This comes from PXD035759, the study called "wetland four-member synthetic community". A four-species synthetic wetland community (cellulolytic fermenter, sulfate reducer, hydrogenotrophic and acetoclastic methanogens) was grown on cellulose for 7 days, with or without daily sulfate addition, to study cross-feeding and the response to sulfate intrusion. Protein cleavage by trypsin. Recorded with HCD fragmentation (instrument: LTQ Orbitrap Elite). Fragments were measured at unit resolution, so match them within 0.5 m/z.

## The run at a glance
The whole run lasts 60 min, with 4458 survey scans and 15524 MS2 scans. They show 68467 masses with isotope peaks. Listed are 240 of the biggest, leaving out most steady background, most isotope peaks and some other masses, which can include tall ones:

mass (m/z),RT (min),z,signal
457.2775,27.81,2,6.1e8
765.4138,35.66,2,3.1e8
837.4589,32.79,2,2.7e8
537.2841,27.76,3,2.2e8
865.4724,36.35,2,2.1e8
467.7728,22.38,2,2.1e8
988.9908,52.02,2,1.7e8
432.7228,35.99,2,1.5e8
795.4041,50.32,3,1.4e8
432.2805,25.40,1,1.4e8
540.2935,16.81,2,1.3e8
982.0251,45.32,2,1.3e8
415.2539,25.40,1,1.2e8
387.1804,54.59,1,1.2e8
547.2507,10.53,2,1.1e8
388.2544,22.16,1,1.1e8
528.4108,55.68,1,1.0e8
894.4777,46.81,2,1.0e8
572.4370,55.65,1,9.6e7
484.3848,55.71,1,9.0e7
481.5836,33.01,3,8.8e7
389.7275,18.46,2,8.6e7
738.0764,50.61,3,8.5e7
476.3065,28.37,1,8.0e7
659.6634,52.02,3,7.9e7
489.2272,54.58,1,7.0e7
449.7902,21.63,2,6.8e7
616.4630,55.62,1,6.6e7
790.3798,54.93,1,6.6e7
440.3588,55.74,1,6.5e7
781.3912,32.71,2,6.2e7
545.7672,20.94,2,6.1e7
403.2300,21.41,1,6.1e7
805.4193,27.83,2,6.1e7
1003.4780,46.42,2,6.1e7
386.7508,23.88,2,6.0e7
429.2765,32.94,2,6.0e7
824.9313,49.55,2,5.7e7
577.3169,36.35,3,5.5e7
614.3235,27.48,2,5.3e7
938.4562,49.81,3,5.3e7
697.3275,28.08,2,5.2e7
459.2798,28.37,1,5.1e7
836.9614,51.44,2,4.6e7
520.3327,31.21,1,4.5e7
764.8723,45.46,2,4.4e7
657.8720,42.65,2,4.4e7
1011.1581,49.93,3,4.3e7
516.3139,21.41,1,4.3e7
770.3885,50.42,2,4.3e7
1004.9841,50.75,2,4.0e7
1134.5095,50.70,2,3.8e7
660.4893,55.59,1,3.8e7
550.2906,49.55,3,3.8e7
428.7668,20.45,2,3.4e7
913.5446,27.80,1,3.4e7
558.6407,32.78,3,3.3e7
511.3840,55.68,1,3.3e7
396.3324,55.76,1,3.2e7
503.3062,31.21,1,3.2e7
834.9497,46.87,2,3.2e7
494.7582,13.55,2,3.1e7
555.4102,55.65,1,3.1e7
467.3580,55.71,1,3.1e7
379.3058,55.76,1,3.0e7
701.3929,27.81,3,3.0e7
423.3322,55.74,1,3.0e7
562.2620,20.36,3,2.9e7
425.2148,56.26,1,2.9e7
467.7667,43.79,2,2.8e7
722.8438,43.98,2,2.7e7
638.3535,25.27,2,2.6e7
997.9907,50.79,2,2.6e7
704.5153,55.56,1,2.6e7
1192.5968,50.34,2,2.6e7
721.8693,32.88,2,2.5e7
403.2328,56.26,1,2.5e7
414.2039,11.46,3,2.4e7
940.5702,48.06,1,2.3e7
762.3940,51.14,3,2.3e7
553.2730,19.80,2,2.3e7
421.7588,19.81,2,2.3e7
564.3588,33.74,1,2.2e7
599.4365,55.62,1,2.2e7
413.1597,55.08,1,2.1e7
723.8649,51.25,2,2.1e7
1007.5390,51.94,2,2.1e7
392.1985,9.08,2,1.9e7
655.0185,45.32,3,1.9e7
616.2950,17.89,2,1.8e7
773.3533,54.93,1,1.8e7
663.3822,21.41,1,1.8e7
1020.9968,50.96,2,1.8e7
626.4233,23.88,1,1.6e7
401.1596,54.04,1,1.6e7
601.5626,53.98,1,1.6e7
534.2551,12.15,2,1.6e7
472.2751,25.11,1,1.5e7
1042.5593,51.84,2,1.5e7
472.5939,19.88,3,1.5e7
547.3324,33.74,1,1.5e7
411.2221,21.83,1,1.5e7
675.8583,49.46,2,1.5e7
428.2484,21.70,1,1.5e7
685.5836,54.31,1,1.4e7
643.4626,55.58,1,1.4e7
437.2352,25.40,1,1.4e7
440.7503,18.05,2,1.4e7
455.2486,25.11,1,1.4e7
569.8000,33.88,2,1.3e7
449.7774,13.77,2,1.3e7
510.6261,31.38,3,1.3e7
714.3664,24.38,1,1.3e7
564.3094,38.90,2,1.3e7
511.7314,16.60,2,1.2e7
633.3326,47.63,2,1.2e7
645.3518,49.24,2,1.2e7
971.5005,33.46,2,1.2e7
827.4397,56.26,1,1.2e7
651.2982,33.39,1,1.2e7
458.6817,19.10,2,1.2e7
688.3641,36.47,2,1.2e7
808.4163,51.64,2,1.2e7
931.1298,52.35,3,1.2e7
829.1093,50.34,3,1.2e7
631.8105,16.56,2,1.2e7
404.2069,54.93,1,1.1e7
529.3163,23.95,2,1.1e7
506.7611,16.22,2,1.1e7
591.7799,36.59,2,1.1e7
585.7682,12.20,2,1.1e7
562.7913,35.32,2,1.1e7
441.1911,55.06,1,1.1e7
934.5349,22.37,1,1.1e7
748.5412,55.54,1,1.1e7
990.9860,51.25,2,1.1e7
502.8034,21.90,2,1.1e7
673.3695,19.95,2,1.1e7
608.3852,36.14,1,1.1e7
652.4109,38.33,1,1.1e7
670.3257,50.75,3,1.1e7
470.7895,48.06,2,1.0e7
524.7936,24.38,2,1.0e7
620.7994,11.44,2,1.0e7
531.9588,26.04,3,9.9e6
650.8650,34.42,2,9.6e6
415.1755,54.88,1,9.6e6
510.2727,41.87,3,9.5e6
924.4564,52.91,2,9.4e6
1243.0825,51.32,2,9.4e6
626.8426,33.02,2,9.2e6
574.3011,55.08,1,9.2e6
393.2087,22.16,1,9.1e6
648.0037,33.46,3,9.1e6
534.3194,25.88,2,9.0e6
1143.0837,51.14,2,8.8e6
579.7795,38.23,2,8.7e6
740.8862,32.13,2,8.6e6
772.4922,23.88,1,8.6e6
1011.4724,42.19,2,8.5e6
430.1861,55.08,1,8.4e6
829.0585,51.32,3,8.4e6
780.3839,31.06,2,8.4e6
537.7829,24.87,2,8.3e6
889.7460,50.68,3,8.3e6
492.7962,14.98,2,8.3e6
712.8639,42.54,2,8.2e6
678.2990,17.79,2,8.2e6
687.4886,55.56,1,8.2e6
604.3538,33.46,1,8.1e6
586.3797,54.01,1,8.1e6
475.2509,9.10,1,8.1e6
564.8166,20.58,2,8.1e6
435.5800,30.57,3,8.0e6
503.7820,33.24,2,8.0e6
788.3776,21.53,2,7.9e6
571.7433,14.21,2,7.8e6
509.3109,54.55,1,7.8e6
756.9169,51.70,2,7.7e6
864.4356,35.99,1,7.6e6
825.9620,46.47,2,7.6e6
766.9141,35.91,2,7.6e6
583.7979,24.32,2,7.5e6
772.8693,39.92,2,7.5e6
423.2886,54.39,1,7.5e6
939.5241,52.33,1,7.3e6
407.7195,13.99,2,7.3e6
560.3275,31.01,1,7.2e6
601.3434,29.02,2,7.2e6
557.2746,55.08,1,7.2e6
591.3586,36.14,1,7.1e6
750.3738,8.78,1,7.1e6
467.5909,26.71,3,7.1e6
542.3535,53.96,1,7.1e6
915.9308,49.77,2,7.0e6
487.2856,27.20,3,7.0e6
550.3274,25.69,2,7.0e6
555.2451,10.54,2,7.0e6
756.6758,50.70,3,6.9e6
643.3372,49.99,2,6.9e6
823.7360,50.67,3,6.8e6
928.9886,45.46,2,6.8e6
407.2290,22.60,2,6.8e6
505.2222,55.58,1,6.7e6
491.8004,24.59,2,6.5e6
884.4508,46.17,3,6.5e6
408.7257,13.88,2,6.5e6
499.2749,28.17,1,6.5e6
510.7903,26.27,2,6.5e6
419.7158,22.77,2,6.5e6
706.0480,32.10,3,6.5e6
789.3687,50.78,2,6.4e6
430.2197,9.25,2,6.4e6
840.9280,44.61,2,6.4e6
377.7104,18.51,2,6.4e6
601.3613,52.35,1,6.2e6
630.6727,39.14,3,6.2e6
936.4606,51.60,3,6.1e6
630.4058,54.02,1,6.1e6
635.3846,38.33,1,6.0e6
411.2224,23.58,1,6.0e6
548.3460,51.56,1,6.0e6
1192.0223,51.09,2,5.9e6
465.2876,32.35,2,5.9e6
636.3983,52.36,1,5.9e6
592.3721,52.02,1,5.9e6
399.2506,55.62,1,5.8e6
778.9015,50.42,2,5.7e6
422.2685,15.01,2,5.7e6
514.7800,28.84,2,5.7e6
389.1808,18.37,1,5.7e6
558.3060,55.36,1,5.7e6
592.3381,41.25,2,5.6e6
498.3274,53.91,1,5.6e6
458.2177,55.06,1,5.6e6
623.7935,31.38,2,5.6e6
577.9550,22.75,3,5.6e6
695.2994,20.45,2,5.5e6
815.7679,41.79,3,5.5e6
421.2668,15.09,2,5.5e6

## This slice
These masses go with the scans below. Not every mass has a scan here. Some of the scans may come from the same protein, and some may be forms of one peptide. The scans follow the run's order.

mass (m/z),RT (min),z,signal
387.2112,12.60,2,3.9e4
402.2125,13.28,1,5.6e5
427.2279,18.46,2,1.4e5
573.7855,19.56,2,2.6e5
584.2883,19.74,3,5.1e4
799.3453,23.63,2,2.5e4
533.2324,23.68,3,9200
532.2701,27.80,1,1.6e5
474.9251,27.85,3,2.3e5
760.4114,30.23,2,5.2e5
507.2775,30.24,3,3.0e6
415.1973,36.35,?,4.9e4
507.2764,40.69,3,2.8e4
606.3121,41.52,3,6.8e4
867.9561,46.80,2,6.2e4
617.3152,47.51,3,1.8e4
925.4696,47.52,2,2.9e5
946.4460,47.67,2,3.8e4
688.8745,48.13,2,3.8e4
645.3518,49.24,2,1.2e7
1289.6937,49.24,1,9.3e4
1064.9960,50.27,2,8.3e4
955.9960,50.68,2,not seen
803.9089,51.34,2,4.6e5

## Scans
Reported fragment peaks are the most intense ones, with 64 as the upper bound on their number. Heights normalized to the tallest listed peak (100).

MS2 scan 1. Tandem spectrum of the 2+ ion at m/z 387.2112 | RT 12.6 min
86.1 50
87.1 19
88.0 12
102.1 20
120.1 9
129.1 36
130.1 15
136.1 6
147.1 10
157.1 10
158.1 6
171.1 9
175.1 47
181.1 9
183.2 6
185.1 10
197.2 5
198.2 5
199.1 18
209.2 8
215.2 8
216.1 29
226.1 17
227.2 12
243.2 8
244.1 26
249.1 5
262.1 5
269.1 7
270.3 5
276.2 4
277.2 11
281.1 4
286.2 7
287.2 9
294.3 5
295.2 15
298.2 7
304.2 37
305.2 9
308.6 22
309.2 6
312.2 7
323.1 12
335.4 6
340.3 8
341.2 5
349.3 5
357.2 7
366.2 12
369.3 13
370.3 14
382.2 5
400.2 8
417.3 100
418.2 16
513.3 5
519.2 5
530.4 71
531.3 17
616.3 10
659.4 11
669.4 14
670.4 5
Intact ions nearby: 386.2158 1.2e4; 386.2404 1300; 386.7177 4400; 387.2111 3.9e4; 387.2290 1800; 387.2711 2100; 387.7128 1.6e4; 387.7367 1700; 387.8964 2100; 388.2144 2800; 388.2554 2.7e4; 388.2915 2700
Annotated peaks: 147.1 -> y1, 530.4 -> y5, 129.1 -> y1-H2O, 216.1 -> a2, 226.1 -> b2-H2O or y2-H2O, 244.1 -> b2 or y2, 531.3 -> y5+i
Match: KDGTQPK
Reliability: low
From: [acyl-carrier-protein] S-malonyltransferase (Ccel_0975, B8I977), if the peptide is right

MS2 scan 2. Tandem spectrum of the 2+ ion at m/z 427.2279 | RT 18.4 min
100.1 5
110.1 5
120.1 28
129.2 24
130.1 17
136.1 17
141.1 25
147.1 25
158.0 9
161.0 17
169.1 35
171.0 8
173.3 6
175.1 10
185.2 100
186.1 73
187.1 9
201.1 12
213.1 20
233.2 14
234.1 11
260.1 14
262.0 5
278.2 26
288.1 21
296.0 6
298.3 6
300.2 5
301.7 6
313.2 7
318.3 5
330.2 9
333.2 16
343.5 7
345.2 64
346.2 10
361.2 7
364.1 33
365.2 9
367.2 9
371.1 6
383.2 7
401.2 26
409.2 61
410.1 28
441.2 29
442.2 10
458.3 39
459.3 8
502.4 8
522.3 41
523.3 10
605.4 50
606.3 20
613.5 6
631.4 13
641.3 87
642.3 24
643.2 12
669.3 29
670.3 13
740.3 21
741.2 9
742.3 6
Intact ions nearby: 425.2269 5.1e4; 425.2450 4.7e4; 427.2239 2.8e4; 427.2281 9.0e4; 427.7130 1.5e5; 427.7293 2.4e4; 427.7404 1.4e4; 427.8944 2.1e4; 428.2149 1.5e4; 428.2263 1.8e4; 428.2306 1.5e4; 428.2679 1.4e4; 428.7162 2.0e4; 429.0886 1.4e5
Annotated peaks: 147.1 -> y1, 278.2 -> y2, 441.2 -> y3, 641.3 -> y5, 740.3 -> y6, 213.1 -> b2, 129.2 -> y1-H2O, 260.1 -> y2-H2O, 185.2 -> a2, 136.1 -> imm. Y, 442.2 -> y3+i, 642.3 -> y5+i, 741.2 -> y6+i
Match: LVAEYMK
Reliability: fairly high
From: Extracellular solute-binding protein family 1 (Ccel_0145, B8I4H9)

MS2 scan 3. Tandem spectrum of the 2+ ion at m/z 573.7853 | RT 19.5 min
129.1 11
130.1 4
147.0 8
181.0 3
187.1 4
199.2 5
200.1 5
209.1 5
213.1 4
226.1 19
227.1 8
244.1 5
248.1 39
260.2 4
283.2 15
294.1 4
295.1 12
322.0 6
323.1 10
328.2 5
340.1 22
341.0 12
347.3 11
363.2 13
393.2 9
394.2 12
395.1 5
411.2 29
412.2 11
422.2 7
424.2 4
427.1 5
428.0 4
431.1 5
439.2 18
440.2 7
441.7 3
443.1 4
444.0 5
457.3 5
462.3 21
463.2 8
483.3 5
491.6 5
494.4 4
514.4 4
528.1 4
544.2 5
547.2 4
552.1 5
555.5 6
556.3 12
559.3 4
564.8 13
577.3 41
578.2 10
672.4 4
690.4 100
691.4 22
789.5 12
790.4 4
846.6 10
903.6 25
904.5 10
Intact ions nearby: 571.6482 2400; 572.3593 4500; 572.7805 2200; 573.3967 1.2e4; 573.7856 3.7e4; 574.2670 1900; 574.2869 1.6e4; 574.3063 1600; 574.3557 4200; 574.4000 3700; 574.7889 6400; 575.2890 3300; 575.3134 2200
Annotated peaks: 147.0 -> y1, 248.1 -> y2, 363.2 -> y3, 462.3 -> y4, 577.3 -> y5, 690.4 -> y6, 789.5 -> y7, 846.6 -> y8, 903.6 -> y9, 244.1 -> b2, 457.3 -> b5, 129.1 -> y1-H2O, 559.3 -> y5-H2O, 672.4 -> y6-H2O, 226.1 -> b2-H2O, 283.2 -> b3-H2O, 340.1 -> b4-H2O, 439.2 -> b5-H2O, 564.8 -> p-H2O^2, 463.2 -> y4+i, 578.2 -> y5+i, 691.4 -> y6+i, 790.4 -> y7+i, 904.5 -> y9+i
Match: ENGGVLDVDTK
Reliability: high
From: Formate acetyltransferase (Ccel_2582, B8I6R8)

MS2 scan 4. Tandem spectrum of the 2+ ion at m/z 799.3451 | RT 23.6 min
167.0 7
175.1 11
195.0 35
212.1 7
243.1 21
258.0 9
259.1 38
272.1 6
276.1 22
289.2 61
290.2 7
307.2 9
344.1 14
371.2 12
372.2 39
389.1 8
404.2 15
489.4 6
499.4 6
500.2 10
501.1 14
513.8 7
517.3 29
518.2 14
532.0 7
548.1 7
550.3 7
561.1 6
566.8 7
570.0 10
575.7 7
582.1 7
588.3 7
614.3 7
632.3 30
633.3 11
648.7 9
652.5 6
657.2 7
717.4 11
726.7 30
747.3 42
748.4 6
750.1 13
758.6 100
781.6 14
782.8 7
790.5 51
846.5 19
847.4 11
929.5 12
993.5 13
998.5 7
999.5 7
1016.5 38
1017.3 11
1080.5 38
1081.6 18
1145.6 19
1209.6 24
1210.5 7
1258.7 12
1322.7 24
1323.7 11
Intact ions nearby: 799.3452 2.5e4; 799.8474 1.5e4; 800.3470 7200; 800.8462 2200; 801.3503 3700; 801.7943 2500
Annotated peaks: 175.1 -> y1, 289.2 -> y2, 404.2 -> y3, 517.3 -> y4, 632.3 -> y5, 747.3 -> y6, 846.5 -> y7, 993.5 -> y8, 1080.5 -> y9, 1209.6 -> y10, 1322.7 -> y11, 276.1 -> b2, 389.1 -> b3, 518.2 -> b4, 272.1 -> y2-NH3, 499.4 -> y4-H2O, 614.3 -> y5-H2O, 258.0 -> b2-H2O, 259.1 -> b2-NH3, 371.2 -> b3-H2O, 372.2 -> b3-NH3, 500.2 -> b4-H2O, 501.1 -> b4-NH3, 588.3 -> b5-NH3, 790.5 -> p-H2O^2, 633.3 -> y5+i, 748.4 -> y6+i, 847.4 -> y7+i, 1081.6 -> y9+i, 1210.5 -> y10+i, 1323.7 -> y11+i
Match: QM[+15.9949]LESM[+15.9949]VDDIDNR
Reliability: high
From: Uncharacterized protein (Ccel_0693, B8I7R5)

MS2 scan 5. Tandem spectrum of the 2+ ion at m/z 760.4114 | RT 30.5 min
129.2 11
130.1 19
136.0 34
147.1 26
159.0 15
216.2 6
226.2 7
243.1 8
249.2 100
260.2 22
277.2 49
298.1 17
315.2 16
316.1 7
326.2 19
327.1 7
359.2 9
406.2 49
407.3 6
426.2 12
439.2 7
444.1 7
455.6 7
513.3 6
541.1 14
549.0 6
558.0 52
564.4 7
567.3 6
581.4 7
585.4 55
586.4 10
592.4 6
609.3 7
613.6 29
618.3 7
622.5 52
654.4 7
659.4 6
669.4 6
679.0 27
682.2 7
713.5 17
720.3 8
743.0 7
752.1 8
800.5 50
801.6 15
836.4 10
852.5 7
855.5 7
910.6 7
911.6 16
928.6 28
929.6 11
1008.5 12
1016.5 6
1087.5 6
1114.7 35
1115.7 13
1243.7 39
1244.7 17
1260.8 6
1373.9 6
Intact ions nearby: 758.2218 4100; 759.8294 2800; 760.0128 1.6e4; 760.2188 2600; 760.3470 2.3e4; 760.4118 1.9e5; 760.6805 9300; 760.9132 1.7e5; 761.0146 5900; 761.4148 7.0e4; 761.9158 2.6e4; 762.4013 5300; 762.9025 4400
Annotated peaks: 147.1 -> y1, 260.2 -> y2, 359.2 -> y3, 585.4 -> y5, 713.5 -> y6, 800.5 -> y7, 928.6 -> y8, 1114.7 -> y9, 558.0 -> y9^2, 1243.7 -> y10, 622.5 -> y10^2, 679.0 -> y11^2, 277.2 -> b2, 406.2 -> b3, 592.4 -> b4, 720.3 -> b5, 581.4 -> b9^2, 1260.8 -> b10, 1373.9 -> b11, 129.2 -> y1-H2O, 130.1 -> y1-NH3, 243.1 -> y2-NH3, 567.3 -> y5-H2O, 910.6 -> y8-H2O, 911.6 -> y8-NH3, 549.0 -> y9-H2O^2, 613.6 -> y10-H2O^2, 249.2 -> a2, 564.4 -> a4, 159.0 -> imm. W, 407.3 -> b3+i, 586.4 -> y5+i, 801.6 -> y7+i, 929.6 -> y8+i, 1115.7 -> y9+i, 1244.7 -> y10+i
Match: YLEWQSKPEVIK
Reliability: high
From: Extracellular solute-binding protein family 1 (Ccel_0145, B8I4H9)

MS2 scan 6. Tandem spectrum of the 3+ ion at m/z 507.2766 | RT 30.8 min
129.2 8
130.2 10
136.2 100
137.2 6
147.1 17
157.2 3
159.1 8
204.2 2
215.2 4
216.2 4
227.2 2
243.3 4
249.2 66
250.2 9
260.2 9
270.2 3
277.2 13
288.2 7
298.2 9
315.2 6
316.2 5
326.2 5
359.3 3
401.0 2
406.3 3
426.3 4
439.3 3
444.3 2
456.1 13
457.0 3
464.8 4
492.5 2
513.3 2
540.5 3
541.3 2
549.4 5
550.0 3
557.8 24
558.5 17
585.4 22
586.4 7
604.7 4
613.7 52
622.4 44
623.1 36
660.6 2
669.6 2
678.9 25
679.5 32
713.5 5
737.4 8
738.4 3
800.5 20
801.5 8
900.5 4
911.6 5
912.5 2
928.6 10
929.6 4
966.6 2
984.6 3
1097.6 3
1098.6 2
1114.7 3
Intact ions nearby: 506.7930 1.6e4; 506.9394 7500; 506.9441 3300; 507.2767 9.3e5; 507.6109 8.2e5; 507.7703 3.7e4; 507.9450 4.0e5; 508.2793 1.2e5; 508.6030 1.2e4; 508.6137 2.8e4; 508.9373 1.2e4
Same neutral mass as scan 5, at another charge and at about the same time. Recurring here: that scan's y3, y5, y6, y7, y8, y9, y9^2 and y10^2.
Annotated peaks: 147.1 -> y1, 260.2 -> y2, 359.3 -> y3, 585.4 -> y5, 713.5 -> y6, 800.5 -> y7, 401.0 -> y7^2, 928.6 -> y8, 464.8 -> y8^2, 1114.7 -> y9, 557.8 -> y9^2, 622.4 -> y10^2, 277.2 -> b2, 406.3 -> b3, 129.2 -> y1-H2O, 130.2 -> y1-NH3, 243.3 -> y2-NH3, 911.6 -> y8-NH3, 1097.6 -> y9-NH3, 249.2 -> a2, 456.1 -> y8-H2O^2 or y8-NH3^2, 136.2 -> imm. Y, 159.1 -> imm. W, 586.4 -> y5+i, 801.5 -> y7+i, 912.5 -> y8-NH3+i, 929.6 -> y8+i, 1098.6 -> y9-NH3+i
Match: YLEWQSKPEVIK
Reliability: high
From: Extracellular solute-binding protein family 1 (Ccel_0145, B8I4H9)

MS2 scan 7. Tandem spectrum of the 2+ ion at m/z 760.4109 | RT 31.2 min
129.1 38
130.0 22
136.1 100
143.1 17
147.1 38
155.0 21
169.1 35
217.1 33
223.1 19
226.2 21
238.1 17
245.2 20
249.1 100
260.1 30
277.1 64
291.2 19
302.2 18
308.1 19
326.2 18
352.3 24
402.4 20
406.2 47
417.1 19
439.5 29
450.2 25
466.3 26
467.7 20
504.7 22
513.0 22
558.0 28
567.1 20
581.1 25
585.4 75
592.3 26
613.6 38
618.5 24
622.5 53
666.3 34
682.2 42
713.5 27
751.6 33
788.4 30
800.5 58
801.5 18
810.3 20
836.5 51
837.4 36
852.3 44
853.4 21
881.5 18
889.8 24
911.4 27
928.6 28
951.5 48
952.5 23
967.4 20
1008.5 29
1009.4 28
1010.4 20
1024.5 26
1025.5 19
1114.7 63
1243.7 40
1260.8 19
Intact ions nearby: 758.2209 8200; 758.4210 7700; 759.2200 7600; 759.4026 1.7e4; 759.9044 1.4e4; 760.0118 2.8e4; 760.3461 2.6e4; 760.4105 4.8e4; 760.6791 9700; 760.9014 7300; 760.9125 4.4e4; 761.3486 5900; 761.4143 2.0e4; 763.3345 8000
The same neutral mass as scan 6, in a different charge state and at about the same time. Shared peaks include that scan's y2, y5, y6, y7, y8, y9, y9^2 and y10^2.
Annotated peaks: 147.1 -> y1, 260.1 -> y2, 585.4 -> y5, 713.5 -> y6, 800.5 -> y7, 928.6 -> y8, 1114.7 -> y9, 558.0 -> y9^2, 1243.7 -> y10, 622.5 -> y10^2, 277.1 -> b2, 406.2 -> b3, 592.3 -> b4, 1260.8 -> b10, 129.1 -> y1-H2O, 249.1 -> a2, 751.6 -> p-H2O^2, 801.5 -> y7+i
Match: YLEWQSKPEVIK
Reliability: high
From: Extracellular solute-binding protein family 1 (Ccel_0145, B8I4H9)

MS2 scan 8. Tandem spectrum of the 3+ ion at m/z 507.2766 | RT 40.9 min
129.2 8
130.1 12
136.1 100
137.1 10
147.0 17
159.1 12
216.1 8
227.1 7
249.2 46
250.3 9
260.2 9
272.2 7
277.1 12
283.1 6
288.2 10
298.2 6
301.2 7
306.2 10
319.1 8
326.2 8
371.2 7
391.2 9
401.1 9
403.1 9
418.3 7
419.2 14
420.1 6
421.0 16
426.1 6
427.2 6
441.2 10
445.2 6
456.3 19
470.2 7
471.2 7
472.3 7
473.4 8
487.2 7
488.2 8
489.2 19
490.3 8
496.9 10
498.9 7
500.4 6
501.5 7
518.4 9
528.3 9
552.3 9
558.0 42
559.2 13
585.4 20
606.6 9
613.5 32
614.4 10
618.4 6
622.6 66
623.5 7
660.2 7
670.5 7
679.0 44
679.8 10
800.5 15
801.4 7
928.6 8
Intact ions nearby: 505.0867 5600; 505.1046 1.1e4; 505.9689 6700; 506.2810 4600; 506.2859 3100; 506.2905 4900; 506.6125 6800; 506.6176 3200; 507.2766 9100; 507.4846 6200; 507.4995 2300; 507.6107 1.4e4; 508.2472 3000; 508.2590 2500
The same precursor as scan 6, but 10 min later. Shared peaks include that scan's y1, y2, y5, y7, y7^2, y8, y9^2 and y10^2.
Annotated peaks: 147.0 -> y1, 260.2 -> y2, 488.2 -> y4, 585.4 -> y5, 800.5 -> y7, 401.1 -> y7^2, 928.6 -> y8, 558.0 -> y9^2, 622.6 -> y10^2, 679.0 -> y11^2, 277.1 -> b2, 130.1 -> y1-NH3, 470.2 -> y4-H2O, 613.5 -> y10-H2O^2, 249.2 -> a2, 501.5 -> p-H2O^3, 136.1 -> imm. Y, 159.1 -> imm. W, 801.4 -> y7+i
Match: YLEWQSKPEVIK
Reliability: high
From: Extracellular solute-binding protein family 1 (Ccel_0145, B8I4H9)

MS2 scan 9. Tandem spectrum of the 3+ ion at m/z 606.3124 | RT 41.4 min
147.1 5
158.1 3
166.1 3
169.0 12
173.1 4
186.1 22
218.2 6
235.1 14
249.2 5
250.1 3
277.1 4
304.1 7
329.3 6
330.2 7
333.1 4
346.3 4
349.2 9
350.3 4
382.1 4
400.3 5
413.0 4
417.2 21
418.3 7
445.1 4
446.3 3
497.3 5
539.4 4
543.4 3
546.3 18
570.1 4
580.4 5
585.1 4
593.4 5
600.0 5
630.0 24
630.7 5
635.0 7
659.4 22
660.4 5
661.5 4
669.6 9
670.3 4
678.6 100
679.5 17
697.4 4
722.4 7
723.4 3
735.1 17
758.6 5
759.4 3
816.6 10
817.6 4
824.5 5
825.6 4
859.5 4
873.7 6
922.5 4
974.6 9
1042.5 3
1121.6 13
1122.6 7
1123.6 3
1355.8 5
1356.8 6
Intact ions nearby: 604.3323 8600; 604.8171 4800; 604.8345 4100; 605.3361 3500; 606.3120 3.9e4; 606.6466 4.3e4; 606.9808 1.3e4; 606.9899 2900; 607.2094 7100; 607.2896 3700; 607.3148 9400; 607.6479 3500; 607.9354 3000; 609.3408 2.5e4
Annotated peaks: 147.1 -> y1, 218.2 -> y2, 346.3 -> y3, 417.2 -> y4, 546.3 -> y5, 659.4 -> y6, 330.2 -> y6^2, 758.6 -> y7, 859.5 -> y8, 974.6 -> y9, 1121.6 -> y10, 630.0 -> y11^2, 1355.8 -> y12, 678.6 -> y12^2, 735.1 -> y13^2, 816.6 -> y14^2, 873.7 -> y15^2, 186.1 -> b2, 349.2 -> b3, 329.3 -> y3-NH3, 400.3 -> y4-NH3, 669.6 -> y12-H2O^2, 169.0 -> b2-NH3, 1042.5 -> b9-NH3, 158.1 -> a2, 418.3 -> y4+i, 660.4 -> y6+i, 1122.6 -> y10+i
Match: ANYIPHFDTVIEAQAK
Reliability: high
From: Extracellular solute-binding protein family 1 (Ccel_0145, B8I4H9)

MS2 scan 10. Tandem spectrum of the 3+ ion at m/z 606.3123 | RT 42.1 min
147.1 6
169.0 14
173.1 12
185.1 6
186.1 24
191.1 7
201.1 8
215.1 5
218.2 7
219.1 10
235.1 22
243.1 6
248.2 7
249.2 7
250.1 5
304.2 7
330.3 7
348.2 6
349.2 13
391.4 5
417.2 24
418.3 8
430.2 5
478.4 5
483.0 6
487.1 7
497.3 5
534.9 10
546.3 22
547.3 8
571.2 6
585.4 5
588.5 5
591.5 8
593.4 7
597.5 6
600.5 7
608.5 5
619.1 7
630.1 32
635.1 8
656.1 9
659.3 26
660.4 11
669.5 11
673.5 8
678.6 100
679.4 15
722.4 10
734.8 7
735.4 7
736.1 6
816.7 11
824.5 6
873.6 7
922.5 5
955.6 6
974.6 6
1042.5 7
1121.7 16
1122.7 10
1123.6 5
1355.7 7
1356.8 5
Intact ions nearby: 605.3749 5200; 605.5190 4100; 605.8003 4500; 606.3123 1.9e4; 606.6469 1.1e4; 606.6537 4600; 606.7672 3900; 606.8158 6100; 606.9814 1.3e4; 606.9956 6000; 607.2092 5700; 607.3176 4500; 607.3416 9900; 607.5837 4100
Same precursor as scan 9. Shared peaks include scan 9's y6^2, y9, y10, y11^2, y12, y12^2, y14^2 and y15^2.
Annotated peaks: 147.1 -> y1, 218.2 -> y2, 417.2 -> y4, 546.3 -> y5, 659.3 -> y6, 330.3 -> y6^2, 430.2 -> y8^2, 974.6 -> y9, 1121.7 -> y10, 630.1 -> y11^2, 1355.7 -> y12, 678.6 -> y12^2, 816.7 -> y14^2, 873.6 -> y15^2, 186.1 -> b2, 349.2 -> b3, 201.1 -> y2-NH3, 669.5 -> y12-H2O^2, 169.0 -> b2-NH3, 418.3 -> y4+i, 547.3 -> y5+i, 660.4 -> y6+i, 1122.7 -> y10+i, 1356.8 -> y12+i
Match: ANYIPHFDTVIEAQAK
Reliability: high
From: Extracellular solute-binding protein family 1 (Ccel_0145, B8I4H9)

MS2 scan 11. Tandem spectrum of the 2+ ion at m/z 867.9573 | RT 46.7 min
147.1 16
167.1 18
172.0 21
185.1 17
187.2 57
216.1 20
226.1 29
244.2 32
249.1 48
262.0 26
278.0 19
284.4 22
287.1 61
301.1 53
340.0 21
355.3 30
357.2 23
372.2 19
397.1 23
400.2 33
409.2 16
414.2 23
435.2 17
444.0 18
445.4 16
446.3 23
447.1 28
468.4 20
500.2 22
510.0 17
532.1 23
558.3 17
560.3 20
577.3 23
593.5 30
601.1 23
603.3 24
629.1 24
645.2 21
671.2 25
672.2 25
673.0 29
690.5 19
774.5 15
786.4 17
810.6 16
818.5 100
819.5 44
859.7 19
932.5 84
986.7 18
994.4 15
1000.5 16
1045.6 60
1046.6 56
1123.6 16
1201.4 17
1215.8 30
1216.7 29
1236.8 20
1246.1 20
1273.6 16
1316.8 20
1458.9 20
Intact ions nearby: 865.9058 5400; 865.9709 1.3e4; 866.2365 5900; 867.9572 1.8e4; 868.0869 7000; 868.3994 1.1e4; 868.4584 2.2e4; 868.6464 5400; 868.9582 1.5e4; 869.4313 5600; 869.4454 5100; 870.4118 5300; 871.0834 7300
Annotated peaks: 147.1 -> y1, 446.3 -> y4, 593.5 -> y5, 818.5 -> y7, 932.5 -> y8, 1045.6 -> y9, 1215.8 -> y11, 673.0 -> y12^2, 1458.9 -> y13, 577.3 -> b5, 690.5 -> b6, 244.2 -> y2-H2O, 357.2 -> y3-H2O, 560.3 -> b5-NH3, 786.4 -> b7-NH3, 249.1 -> a2, 819.5 -> y7+i, 1216.7 -> y11+i
Match: LYNEGILNPQFALDK
Reliability: high
From: Extracellular solute-binding protein family 1 (Ccel_0145, B8I4H9)

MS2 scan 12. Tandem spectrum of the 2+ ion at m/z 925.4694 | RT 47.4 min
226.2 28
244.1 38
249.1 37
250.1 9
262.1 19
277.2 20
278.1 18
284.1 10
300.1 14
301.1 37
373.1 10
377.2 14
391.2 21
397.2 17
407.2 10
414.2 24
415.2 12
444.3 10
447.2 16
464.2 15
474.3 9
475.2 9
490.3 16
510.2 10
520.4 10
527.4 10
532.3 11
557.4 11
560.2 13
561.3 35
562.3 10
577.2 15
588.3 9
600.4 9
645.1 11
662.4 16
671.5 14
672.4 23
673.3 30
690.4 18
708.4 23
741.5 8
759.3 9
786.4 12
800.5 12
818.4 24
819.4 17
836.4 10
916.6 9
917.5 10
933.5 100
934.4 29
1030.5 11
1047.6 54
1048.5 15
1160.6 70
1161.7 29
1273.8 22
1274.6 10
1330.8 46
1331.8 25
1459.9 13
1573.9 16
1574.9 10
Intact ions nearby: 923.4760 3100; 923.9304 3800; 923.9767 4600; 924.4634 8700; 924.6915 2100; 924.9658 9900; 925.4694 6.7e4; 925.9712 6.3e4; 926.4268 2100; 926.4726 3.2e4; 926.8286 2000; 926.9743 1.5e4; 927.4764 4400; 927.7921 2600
Against scan 11, this peptide measures about 115.02 Da heavier. Shared peaks include that scan's b5 and b6. Shifted by that mass: scan 11's y1 to 262.1 (y2 here), y4 to 561.3 (y5 here), y5 to 708.4 (y6 here), y7 to 933.5 (y8 here), y8 to 1047.6 (y9 here).
Annotated peaks: 262.1 -> y2, 377.2 -> y3, 490.3 -> y4, 561.3 -> y5, 708.4 -> y6, 836.4 -> y7, 933.5 -> y8, 1047.6 -> y9, 1160.6 -> y10, 1273.8 -> y11, 1330.8 -> y12, 1459.9 -> y13, 1573.9 -> y14, 277.2 -> b2, 391.2 -> b3, 520.4 -> b4, 577.2 -> b5, 690.4 -> b6, 917.5 -> b8, 244.1 -> y2-H2O, 818.4 -> y7-H2O, 1030.5 -> y9-NH3, 373.1 -> b3-H2O, 560.2 -> b5-NH3, 672.4 -> b6-H2O, 673.3 -> b6-NH3, 786.4 -> b7-NH3, 249.1 -> a2, 662.4 -> a6, 562.3 -> y5+i, 934.4 -> y8+i, 1048.5 -> y9+i, 1161.7 -> y10+i, 1274.6 -> y11+i, 1331.8 -> y12+i, 1574.9 -> y14+i
Match: LYNEGILNPQFALDKD
Reliability: high
From: Extracellular solute-binding protein family 1 (Ccel_0145, B8I4H9)

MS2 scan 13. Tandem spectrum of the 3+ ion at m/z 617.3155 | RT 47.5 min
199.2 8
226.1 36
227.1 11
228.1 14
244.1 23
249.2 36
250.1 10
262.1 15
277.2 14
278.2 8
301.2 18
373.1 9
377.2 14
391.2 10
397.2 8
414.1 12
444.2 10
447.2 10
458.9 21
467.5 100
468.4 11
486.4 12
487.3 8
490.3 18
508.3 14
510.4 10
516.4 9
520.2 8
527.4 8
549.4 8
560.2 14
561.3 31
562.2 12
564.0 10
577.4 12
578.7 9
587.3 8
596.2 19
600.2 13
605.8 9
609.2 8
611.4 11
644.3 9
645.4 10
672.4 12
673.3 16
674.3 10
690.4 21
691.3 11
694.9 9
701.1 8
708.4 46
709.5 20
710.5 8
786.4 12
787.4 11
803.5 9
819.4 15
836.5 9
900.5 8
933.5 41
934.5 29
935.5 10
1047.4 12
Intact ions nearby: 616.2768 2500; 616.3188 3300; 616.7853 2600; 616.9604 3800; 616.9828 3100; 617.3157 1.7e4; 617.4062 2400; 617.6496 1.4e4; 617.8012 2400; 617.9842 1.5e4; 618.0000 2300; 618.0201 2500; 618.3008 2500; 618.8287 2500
Same neutral mass as scan 12, in a different charge state and at about the same time. The peaks in common include scan 12's y2, y3, y4, y5, y6, y7, y8 and y9.
Annotated peaks: 262.1 -> y2, 377.2 -> y3, 490.3 -> y4, 561.3 -> y5, 708.4 -> y6, 836.5 -> y7, 933.5 -> y8, 467.5 -> y8^2, 1047.4 -> y9, 277.2 -> b2, 391.2 -> b3, 520.2 -> b4, 577.4 -> b5, 690.4 -> b6, 803.5 -> b7, 645.4 -> b11^2, 819.4 -> y7-NH3, 560.2 -> b5-NH3, 673.3 -> b6-NH3, 249.2 -> a2, 549.4 -> a5, 611.4 -> p-H2O^3, 562.2 -> y5+i, 709.5 -> y6+i, 934.5 -> y8+i
Match: LYNEGILNPQFALDKD
Reliability: high
From: Extracellular solute-binding protein family 1 (Ccel_0145, B8I4H9)

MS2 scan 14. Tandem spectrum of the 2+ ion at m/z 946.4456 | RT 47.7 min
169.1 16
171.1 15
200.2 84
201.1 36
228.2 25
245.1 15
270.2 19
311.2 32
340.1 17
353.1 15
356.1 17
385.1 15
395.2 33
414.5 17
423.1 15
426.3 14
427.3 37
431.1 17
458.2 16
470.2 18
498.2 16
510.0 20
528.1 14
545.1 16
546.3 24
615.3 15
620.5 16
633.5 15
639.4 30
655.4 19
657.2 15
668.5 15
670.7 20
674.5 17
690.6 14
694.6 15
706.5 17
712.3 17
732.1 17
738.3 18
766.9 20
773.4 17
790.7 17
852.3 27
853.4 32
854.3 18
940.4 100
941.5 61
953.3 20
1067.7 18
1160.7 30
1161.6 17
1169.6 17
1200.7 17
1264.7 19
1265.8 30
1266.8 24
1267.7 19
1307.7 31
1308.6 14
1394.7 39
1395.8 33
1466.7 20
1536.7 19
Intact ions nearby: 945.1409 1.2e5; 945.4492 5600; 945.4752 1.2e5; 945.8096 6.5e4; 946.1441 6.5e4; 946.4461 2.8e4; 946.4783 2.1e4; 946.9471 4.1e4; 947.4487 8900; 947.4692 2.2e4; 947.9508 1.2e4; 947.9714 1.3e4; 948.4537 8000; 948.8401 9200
Annotated peaks: 395.2 -> y3, 639.4 -> y5, 940.4 -> y8, 1160.7 -> y10, 1307.7 -> y11, 1394.7 -> y12, 1536.7 -> y14, 228.2 -> b2, 356.1 -> b3, 427.3 -> b4, 498.2 -> b5, 200.2 -> a2, 941.5 -> y8+i, 1161.6 -> y10+i, 1308.6 -> y11+i, 1395.8 -> y12+i
Match: NIQAASFGYPGFEDTFK
Reliability: high
From: Extracellular solute-binding protein family 1 (Ccel_0145, B8I4H9)

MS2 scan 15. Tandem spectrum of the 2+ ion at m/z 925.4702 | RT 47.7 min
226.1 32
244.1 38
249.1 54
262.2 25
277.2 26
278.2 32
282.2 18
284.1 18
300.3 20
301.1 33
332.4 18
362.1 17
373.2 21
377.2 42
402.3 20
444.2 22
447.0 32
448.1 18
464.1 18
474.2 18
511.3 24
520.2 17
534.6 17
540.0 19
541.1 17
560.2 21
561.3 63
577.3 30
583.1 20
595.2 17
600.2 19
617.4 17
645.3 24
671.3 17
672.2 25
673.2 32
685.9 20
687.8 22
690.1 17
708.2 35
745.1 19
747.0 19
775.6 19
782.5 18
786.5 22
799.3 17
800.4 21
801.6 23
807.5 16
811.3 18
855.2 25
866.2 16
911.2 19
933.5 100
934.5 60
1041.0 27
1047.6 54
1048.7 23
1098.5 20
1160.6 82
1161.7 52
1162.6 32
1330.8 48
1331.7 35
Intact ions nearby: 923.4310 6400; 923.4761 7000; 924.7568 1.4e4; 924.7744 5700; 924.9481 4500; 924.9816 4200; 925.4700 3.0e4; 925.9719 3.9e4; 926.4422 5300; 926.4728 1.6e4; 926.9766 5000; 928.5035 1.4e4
The same neutral mass as scan 13, in a different charge state and at about the same time. Shared peaks include that scan's b4, b5, y2, y3, y5, y6, y8 and y9.
Annotated peaks: 262.2 -> y2, 377.2 -> y3, 561.3 -> y5, 708.2 -> y6, 933.5 -> y8, 1047.6 -> y9, 1160.6 -> y10, 1330.8 -> y12, 277.2 -> b2, 520.2 -> b4, 577.3 -> b5, 244.1 -> y2-H2O, 373.2 -> b3-H2O, 560.2 -> b5-NH3, 786.5 -> b7-NH3, 249.1 -> a2, 775.6 -> a7, 934.5 -> y8+i, 1048.7 -> y9+i, 1161.7 -> y10+i, 1331.7 -> y12+i
Match: LYNEGILNPQFALDKD
Reliability: high
From: Extracellular solute-binding protein family 1 (Ccel_0145, B8I4H9)

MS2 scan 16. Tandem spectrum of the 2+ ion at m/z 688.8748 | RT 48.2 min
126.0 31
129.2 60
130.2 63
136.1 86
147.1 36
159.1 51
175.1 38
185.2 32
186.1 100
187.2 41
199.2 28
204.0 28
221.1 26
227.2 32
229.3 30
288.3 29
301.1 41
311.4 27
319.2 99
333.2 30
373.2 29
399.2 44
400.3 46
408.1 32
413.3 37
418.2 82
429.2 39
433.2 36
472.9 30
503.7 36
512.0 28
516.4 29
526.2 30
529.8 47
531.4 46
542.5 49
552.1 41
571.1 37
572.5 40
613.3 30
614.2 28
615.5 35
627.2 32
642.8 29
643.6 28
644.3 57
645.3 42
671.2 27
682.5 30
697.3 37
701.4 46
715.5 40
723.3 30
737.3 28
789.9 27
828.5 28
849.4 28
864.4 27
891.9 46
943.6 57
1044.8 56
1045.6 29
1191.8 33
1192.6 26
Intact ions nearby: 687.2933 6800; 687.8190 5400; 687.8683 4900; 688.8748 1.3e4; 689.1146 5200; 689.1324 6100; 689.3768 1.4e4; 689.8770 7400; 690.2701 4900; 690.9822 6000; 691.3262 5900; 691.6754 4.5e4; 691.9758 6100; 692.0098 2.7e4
Annotated peaks: 147.1 -> y1, 204.0 -> y2, 319.2 -> y3, 418.2 -> y4, 531.4 -> y5, 715.5 -> y7, 943.6 -> y9, 1044.8 -> y10, 1191.8 -> y11, 186.1 -> b2, 333.2 -> b3, 129.2 -> y1-H2O, 400.3 -> y4-H2O, 828.5 -> b8-H2O or y8
Match: ANFTDLALIVN[+0.9840]GK
Reliability: high
From: Extracellular solute-binding protein family 1 (Ccel_0145, B8I4H9)

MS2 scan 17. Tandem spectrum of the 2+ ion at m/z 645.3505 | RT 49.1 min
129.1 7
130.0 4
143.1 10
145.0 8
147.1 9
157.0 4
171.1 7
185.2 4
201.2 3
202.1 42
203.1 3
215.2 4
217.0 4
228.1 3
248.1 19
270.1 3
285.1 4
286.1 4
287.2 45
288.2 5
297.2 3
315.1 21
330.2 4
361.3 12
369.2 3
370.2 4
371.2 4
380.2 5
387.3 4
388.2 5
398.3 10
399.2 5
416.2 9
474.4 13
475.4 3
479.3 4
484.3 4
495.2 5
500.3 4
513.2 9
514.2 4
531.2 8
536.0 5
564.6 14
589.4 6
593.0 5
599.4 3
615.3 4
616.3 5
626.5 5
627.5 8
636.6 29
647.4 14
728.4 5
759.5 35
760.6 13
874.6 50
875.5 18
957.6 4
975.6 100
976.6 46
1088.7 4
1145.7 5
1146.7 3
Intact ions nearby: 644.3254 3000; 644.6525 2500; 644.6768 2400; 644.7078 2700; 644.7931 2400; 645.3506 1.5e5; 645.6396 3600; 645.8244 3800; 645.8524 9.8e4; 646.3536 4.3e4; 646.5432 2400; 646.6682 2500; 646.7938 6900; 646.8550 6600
Annotated peaks: 147.1 -> y1, 248.1 -> y2, 361.3 -> y3, 474.4 -> y4, 589.4 -> y5, 759.5 -> y7, 380.2 -> y7^2, 874.6 -> y8, 975.6 -> y9, 1088.7 -> y10, 1145.7 -> y11, 145.0 -> b2, 202.1 -> b3, 315.1 -> b4, 416.2 -> b5, 531.2 -> b6, 129.1 -> y1-H2O, 957.6 -> y9-H2O, 564.6 -> y11-H2O^2, 297.2 -> b4-H2O, 398.3 -> b5-H2O, 513.2 -> b6-H2O, 626.5 -> b7-H2O, 287.2 -> a4, 388.2 -> a5, 616.3 -> a7, 636.6 -> p-H2O^2, 475.4 -> y4+i, 760.6 -> y7+i, 875.5 -> y8+i, 976.6 -> y9+i, 1146.7 -> y11+i
Match: SGGLTDLGDLLTK
Reliability: high
From: Extracellular solute-binding protein family 1 (Ccel_0145, B8I4H9)

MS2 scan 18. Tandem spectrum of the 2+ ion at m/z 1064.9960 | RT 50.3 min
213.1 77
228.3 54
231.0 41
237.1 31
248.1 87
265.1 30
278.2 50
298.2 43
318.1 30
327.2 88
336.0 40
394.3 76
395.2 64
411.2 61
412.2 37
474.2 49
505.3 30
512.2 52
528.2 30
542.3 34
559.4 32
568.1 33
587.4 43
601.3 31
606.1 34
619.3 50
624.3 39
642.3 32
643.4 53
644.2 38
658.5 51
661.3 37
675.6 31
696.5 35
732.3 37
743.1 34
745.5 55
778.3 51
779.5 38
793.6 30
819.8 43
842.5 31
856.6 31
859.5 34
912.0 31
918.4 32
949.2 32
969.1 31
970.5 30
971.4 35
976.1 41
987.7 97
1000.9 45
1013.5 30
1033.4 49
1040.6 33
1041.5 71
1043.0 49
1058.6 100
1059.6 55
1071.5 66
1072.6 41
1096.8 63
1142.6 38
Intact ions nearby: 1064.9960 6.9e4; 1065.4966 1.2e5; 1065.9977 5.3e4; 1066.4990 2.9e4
Annotated peaks: 248.1 -> y2, 411.2 -> y3, 512.2 -> y4, 1071.5 -> y9, 1142.6 -> y10, 228.3 -> b2, 327.2 -> b3, 587.4 -> b5, 658.5 -> b6, 745.5 -> b7, 987.7 -> b9, 1058.6 -> b10, 970.5 -> b9-NH3, 859.5 -> y7 or b8, 1059.6 -> b10+i, 1072.6 -> y9+i
Match: LNVLM[+15.9949]ASNQAPDISFTYND
Reliability: high
From: Extracellular solute-binding protein family 1 (Ccel_0145, B8I4H9)

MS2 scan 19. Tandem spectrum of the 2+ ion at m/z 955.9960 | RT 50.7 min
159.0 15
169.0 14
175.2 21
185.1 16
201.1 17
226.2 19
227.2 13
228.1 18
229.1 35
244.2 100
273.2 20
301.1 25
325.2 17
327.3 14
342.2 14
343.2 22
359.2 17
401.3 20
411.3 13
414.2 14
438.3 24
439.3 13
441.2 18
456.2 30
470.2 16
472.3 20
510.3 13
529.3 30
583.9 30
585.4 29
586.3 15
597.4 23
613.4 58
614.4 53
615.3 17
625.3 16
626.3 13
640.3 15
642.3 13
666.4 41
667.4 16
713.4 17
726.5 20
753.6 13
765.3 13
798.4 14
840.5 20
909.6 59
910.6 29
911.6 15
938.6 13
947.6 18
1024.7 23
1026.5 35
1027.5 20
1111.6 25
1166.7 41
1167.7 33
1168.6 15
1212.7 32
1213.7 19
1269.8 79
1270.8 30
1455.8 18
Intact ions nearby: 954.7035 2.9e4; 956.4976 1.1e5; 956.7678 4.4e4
Annotated peaks: 244.2 -> y2, 359.2 -> y3, 472.3 -> y4, 585.4 -> y5, 713.4 -> y6, 909.6 -> y8, 1024.7 -> y9, 1111.6 -> y10, 1212.7 -> y11, 1269.8 -> y12, 1455.8 -> y13, 229.1 -> b2, 342.2 -> b3, 456.2 -> b4, 642.3 -> b5, 226.2 -> y2-H2O, 438.3 -> b4-H2O, 625.3 -> b5-NH3, 201.1 -> a2, 159.0 -> imm. W, 910.6 -> y8+i, 1213.7 -> y11+i, 1270.8 -> y12+i
Match: LDINWGTSDPVQIIDPK
Reliability: high
From: Antifreeze protein type I (Ccel_1422, B8I1H8)

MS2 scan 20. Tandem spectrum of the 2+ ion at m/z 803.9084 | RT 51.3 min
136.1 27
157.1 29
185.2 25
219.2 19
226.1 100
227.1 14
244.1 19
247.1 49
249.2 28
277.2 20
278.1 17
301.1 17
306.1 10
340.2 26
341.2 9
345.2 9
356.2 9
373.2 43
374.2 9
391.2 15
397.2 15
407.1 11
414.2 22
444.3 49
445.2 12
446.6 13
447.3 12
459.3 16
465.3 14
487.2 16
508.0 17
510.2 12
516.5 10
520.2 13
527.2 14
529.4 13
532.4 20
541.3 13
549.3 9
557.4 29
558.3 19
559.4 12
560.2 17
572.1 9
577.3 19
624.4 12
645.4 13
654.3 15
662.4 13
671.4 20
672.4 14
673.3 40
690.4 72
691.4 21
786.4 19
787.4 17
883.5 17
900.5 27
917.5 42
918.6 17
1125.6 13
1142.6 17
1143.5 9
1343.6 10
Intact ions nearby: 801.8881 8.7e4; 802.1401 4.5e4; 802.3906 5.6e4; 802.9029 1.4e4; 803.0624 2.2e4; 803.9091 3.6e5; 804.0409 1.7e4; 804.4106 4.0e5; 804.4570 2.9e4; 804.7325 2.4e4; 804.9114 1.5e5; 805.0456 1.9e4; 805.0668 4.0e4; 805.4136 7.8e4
Relative to scan 11, the neutral mass is about 128.10 Da lighter. Recurring here: scan 11's b5. Shifted by that mass: that scan's y5 to 465.3 (y4 here), y9 to 917.5 (y8 here).
Annotated peaks: 247.1 -> y2, 465.3 -> y4, 917.5 -> y8, 277.2 -> b2, 391.2 -> b3, 520.2 -> b4, 577.3 -> b5, 1142.6 -> b10, 447.3 -> y4-H2O, 373.2 -> b3-H2O, 560.2 -> b5-NH3, 673.3 -> b6-NH3, 1125.6 -> b10-NH3, 1343.6 -> b12-NH3, 249.2 -> a2, 549.3 -> a5, 662.4 -> a6, 690.4 -> y6 or b6, 786.4 -> b7-NH3 or y7-H2O, 900.5 -> b8-NH3 or y8-NH3, 136.1 -> imm. Y, 918.6 -> y8+i, 1143.5 -> b10+i
Match: LYNEGILNPQFALD
Reliability: high
From: Extracellular solute-binding protein family 1 (Ccel_0145, B8I4H9)

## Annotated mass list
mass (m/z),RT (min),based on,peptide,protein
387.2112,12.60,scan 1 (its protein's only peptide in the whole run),KDGTQPK (only a guess),"[acyl-carrier-protein] S-malonyltransferase (B8I977), if the peptide is right (rests on one peptide)"
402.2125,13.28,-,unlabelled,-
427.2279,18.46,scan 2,LVAEYMK,Extracellular solute-binding protein family 1 (B8I4H9)
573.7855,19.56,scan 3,ENGGVLDVDTK,Formate acetyltransferase (B8I6R8)
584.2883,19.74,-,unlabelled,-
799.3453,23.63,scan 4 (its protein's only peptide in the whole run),QM[+15.9949]LESM[+15.9949]VDDIDNR,Uncharacterized protein (B8I7R5) (rests on one peptide)
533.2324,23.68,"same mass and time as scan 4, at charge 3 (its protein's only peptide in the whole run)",QM[+15.9949]LESM[+15.9949]VDDIDNR,Uncharacterized protein (B8I7R5) (rests on one peptide)
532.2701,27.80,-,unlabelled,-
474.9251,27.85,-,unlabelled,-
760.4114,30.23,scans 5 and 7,YLEWQSKPEVIK,Extracellular solute-binding protein family 1 (B8I4H9)
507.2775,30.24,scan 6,YLEWQSKPEVIK,Extracellular solute-binding protein family 1 (B8I4H9)
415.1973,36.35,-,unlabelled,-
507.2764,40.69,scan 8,YLEWQSKPEVIK,Extracellular solute-binding protein family 1 (B8I4H9)
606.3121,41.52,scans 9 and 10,ANYIPHFDTVIEAQAK,Extracellular solute-binding protein family 1 (B8I4H9)
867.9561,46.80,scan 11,LYNEGILNPQFALDK,Extracellular solute-binding protein family 1 (B8I4H9)
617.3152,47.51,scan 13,LYNEGILNPQFALDKD,Extracellular solute-binding protein family 1 (B8I4H9)
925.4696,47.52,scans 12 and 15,LYNEGILNPQFALDKD,Extracellular solute-binding protein family 1 (B8I4H9)
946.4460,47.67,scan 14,NIQAASFGYPGFEDTFK,Extracellular solute-binding protein family 1 (B8I4H9)
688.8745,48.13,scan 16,ANFTDLALIVN[+0.9840]GK,Extracellular solute-binding protein family 1 (B8I4H9)
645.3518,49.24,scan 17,SGGLTDLGDLLTK,Extracellular solute-binding protein family 1 (B8I4H9)
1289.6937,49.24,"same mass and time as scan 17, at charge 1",SGGLTDLGDLLTK,Extracellular solute-binding protein family 1 (B8I4H9)
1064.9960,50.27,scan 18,LNVLM[+15.9949]ASNQAPDISFTYND,Extracellular solute-binding protein family 1 (B8I4H9)
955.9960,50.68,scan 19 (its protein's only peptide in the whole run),LDINWGTSDPVQIIDPK,Antifreeze protein type I (B8I1H8) (rests on one peptide)
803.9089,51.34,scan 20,LYNEGILNPQFALD,Extracellular solute-binding protein family 1 (B8I4H9)

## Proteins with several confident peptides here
- Scans 2, 5, 6, 7, 8, 9, 10, 11, 12, 13, 14, 15, 16, 17, 18 and 20: 10 peptides of Extracellular solute-binding protein family 1 (Ccel_0145, B8I4H9). These scans cover residues 102-120, 129-141, 272-287, 370-381, 415-427, 435-451, 461-476 and 507-513 of its 530 residues.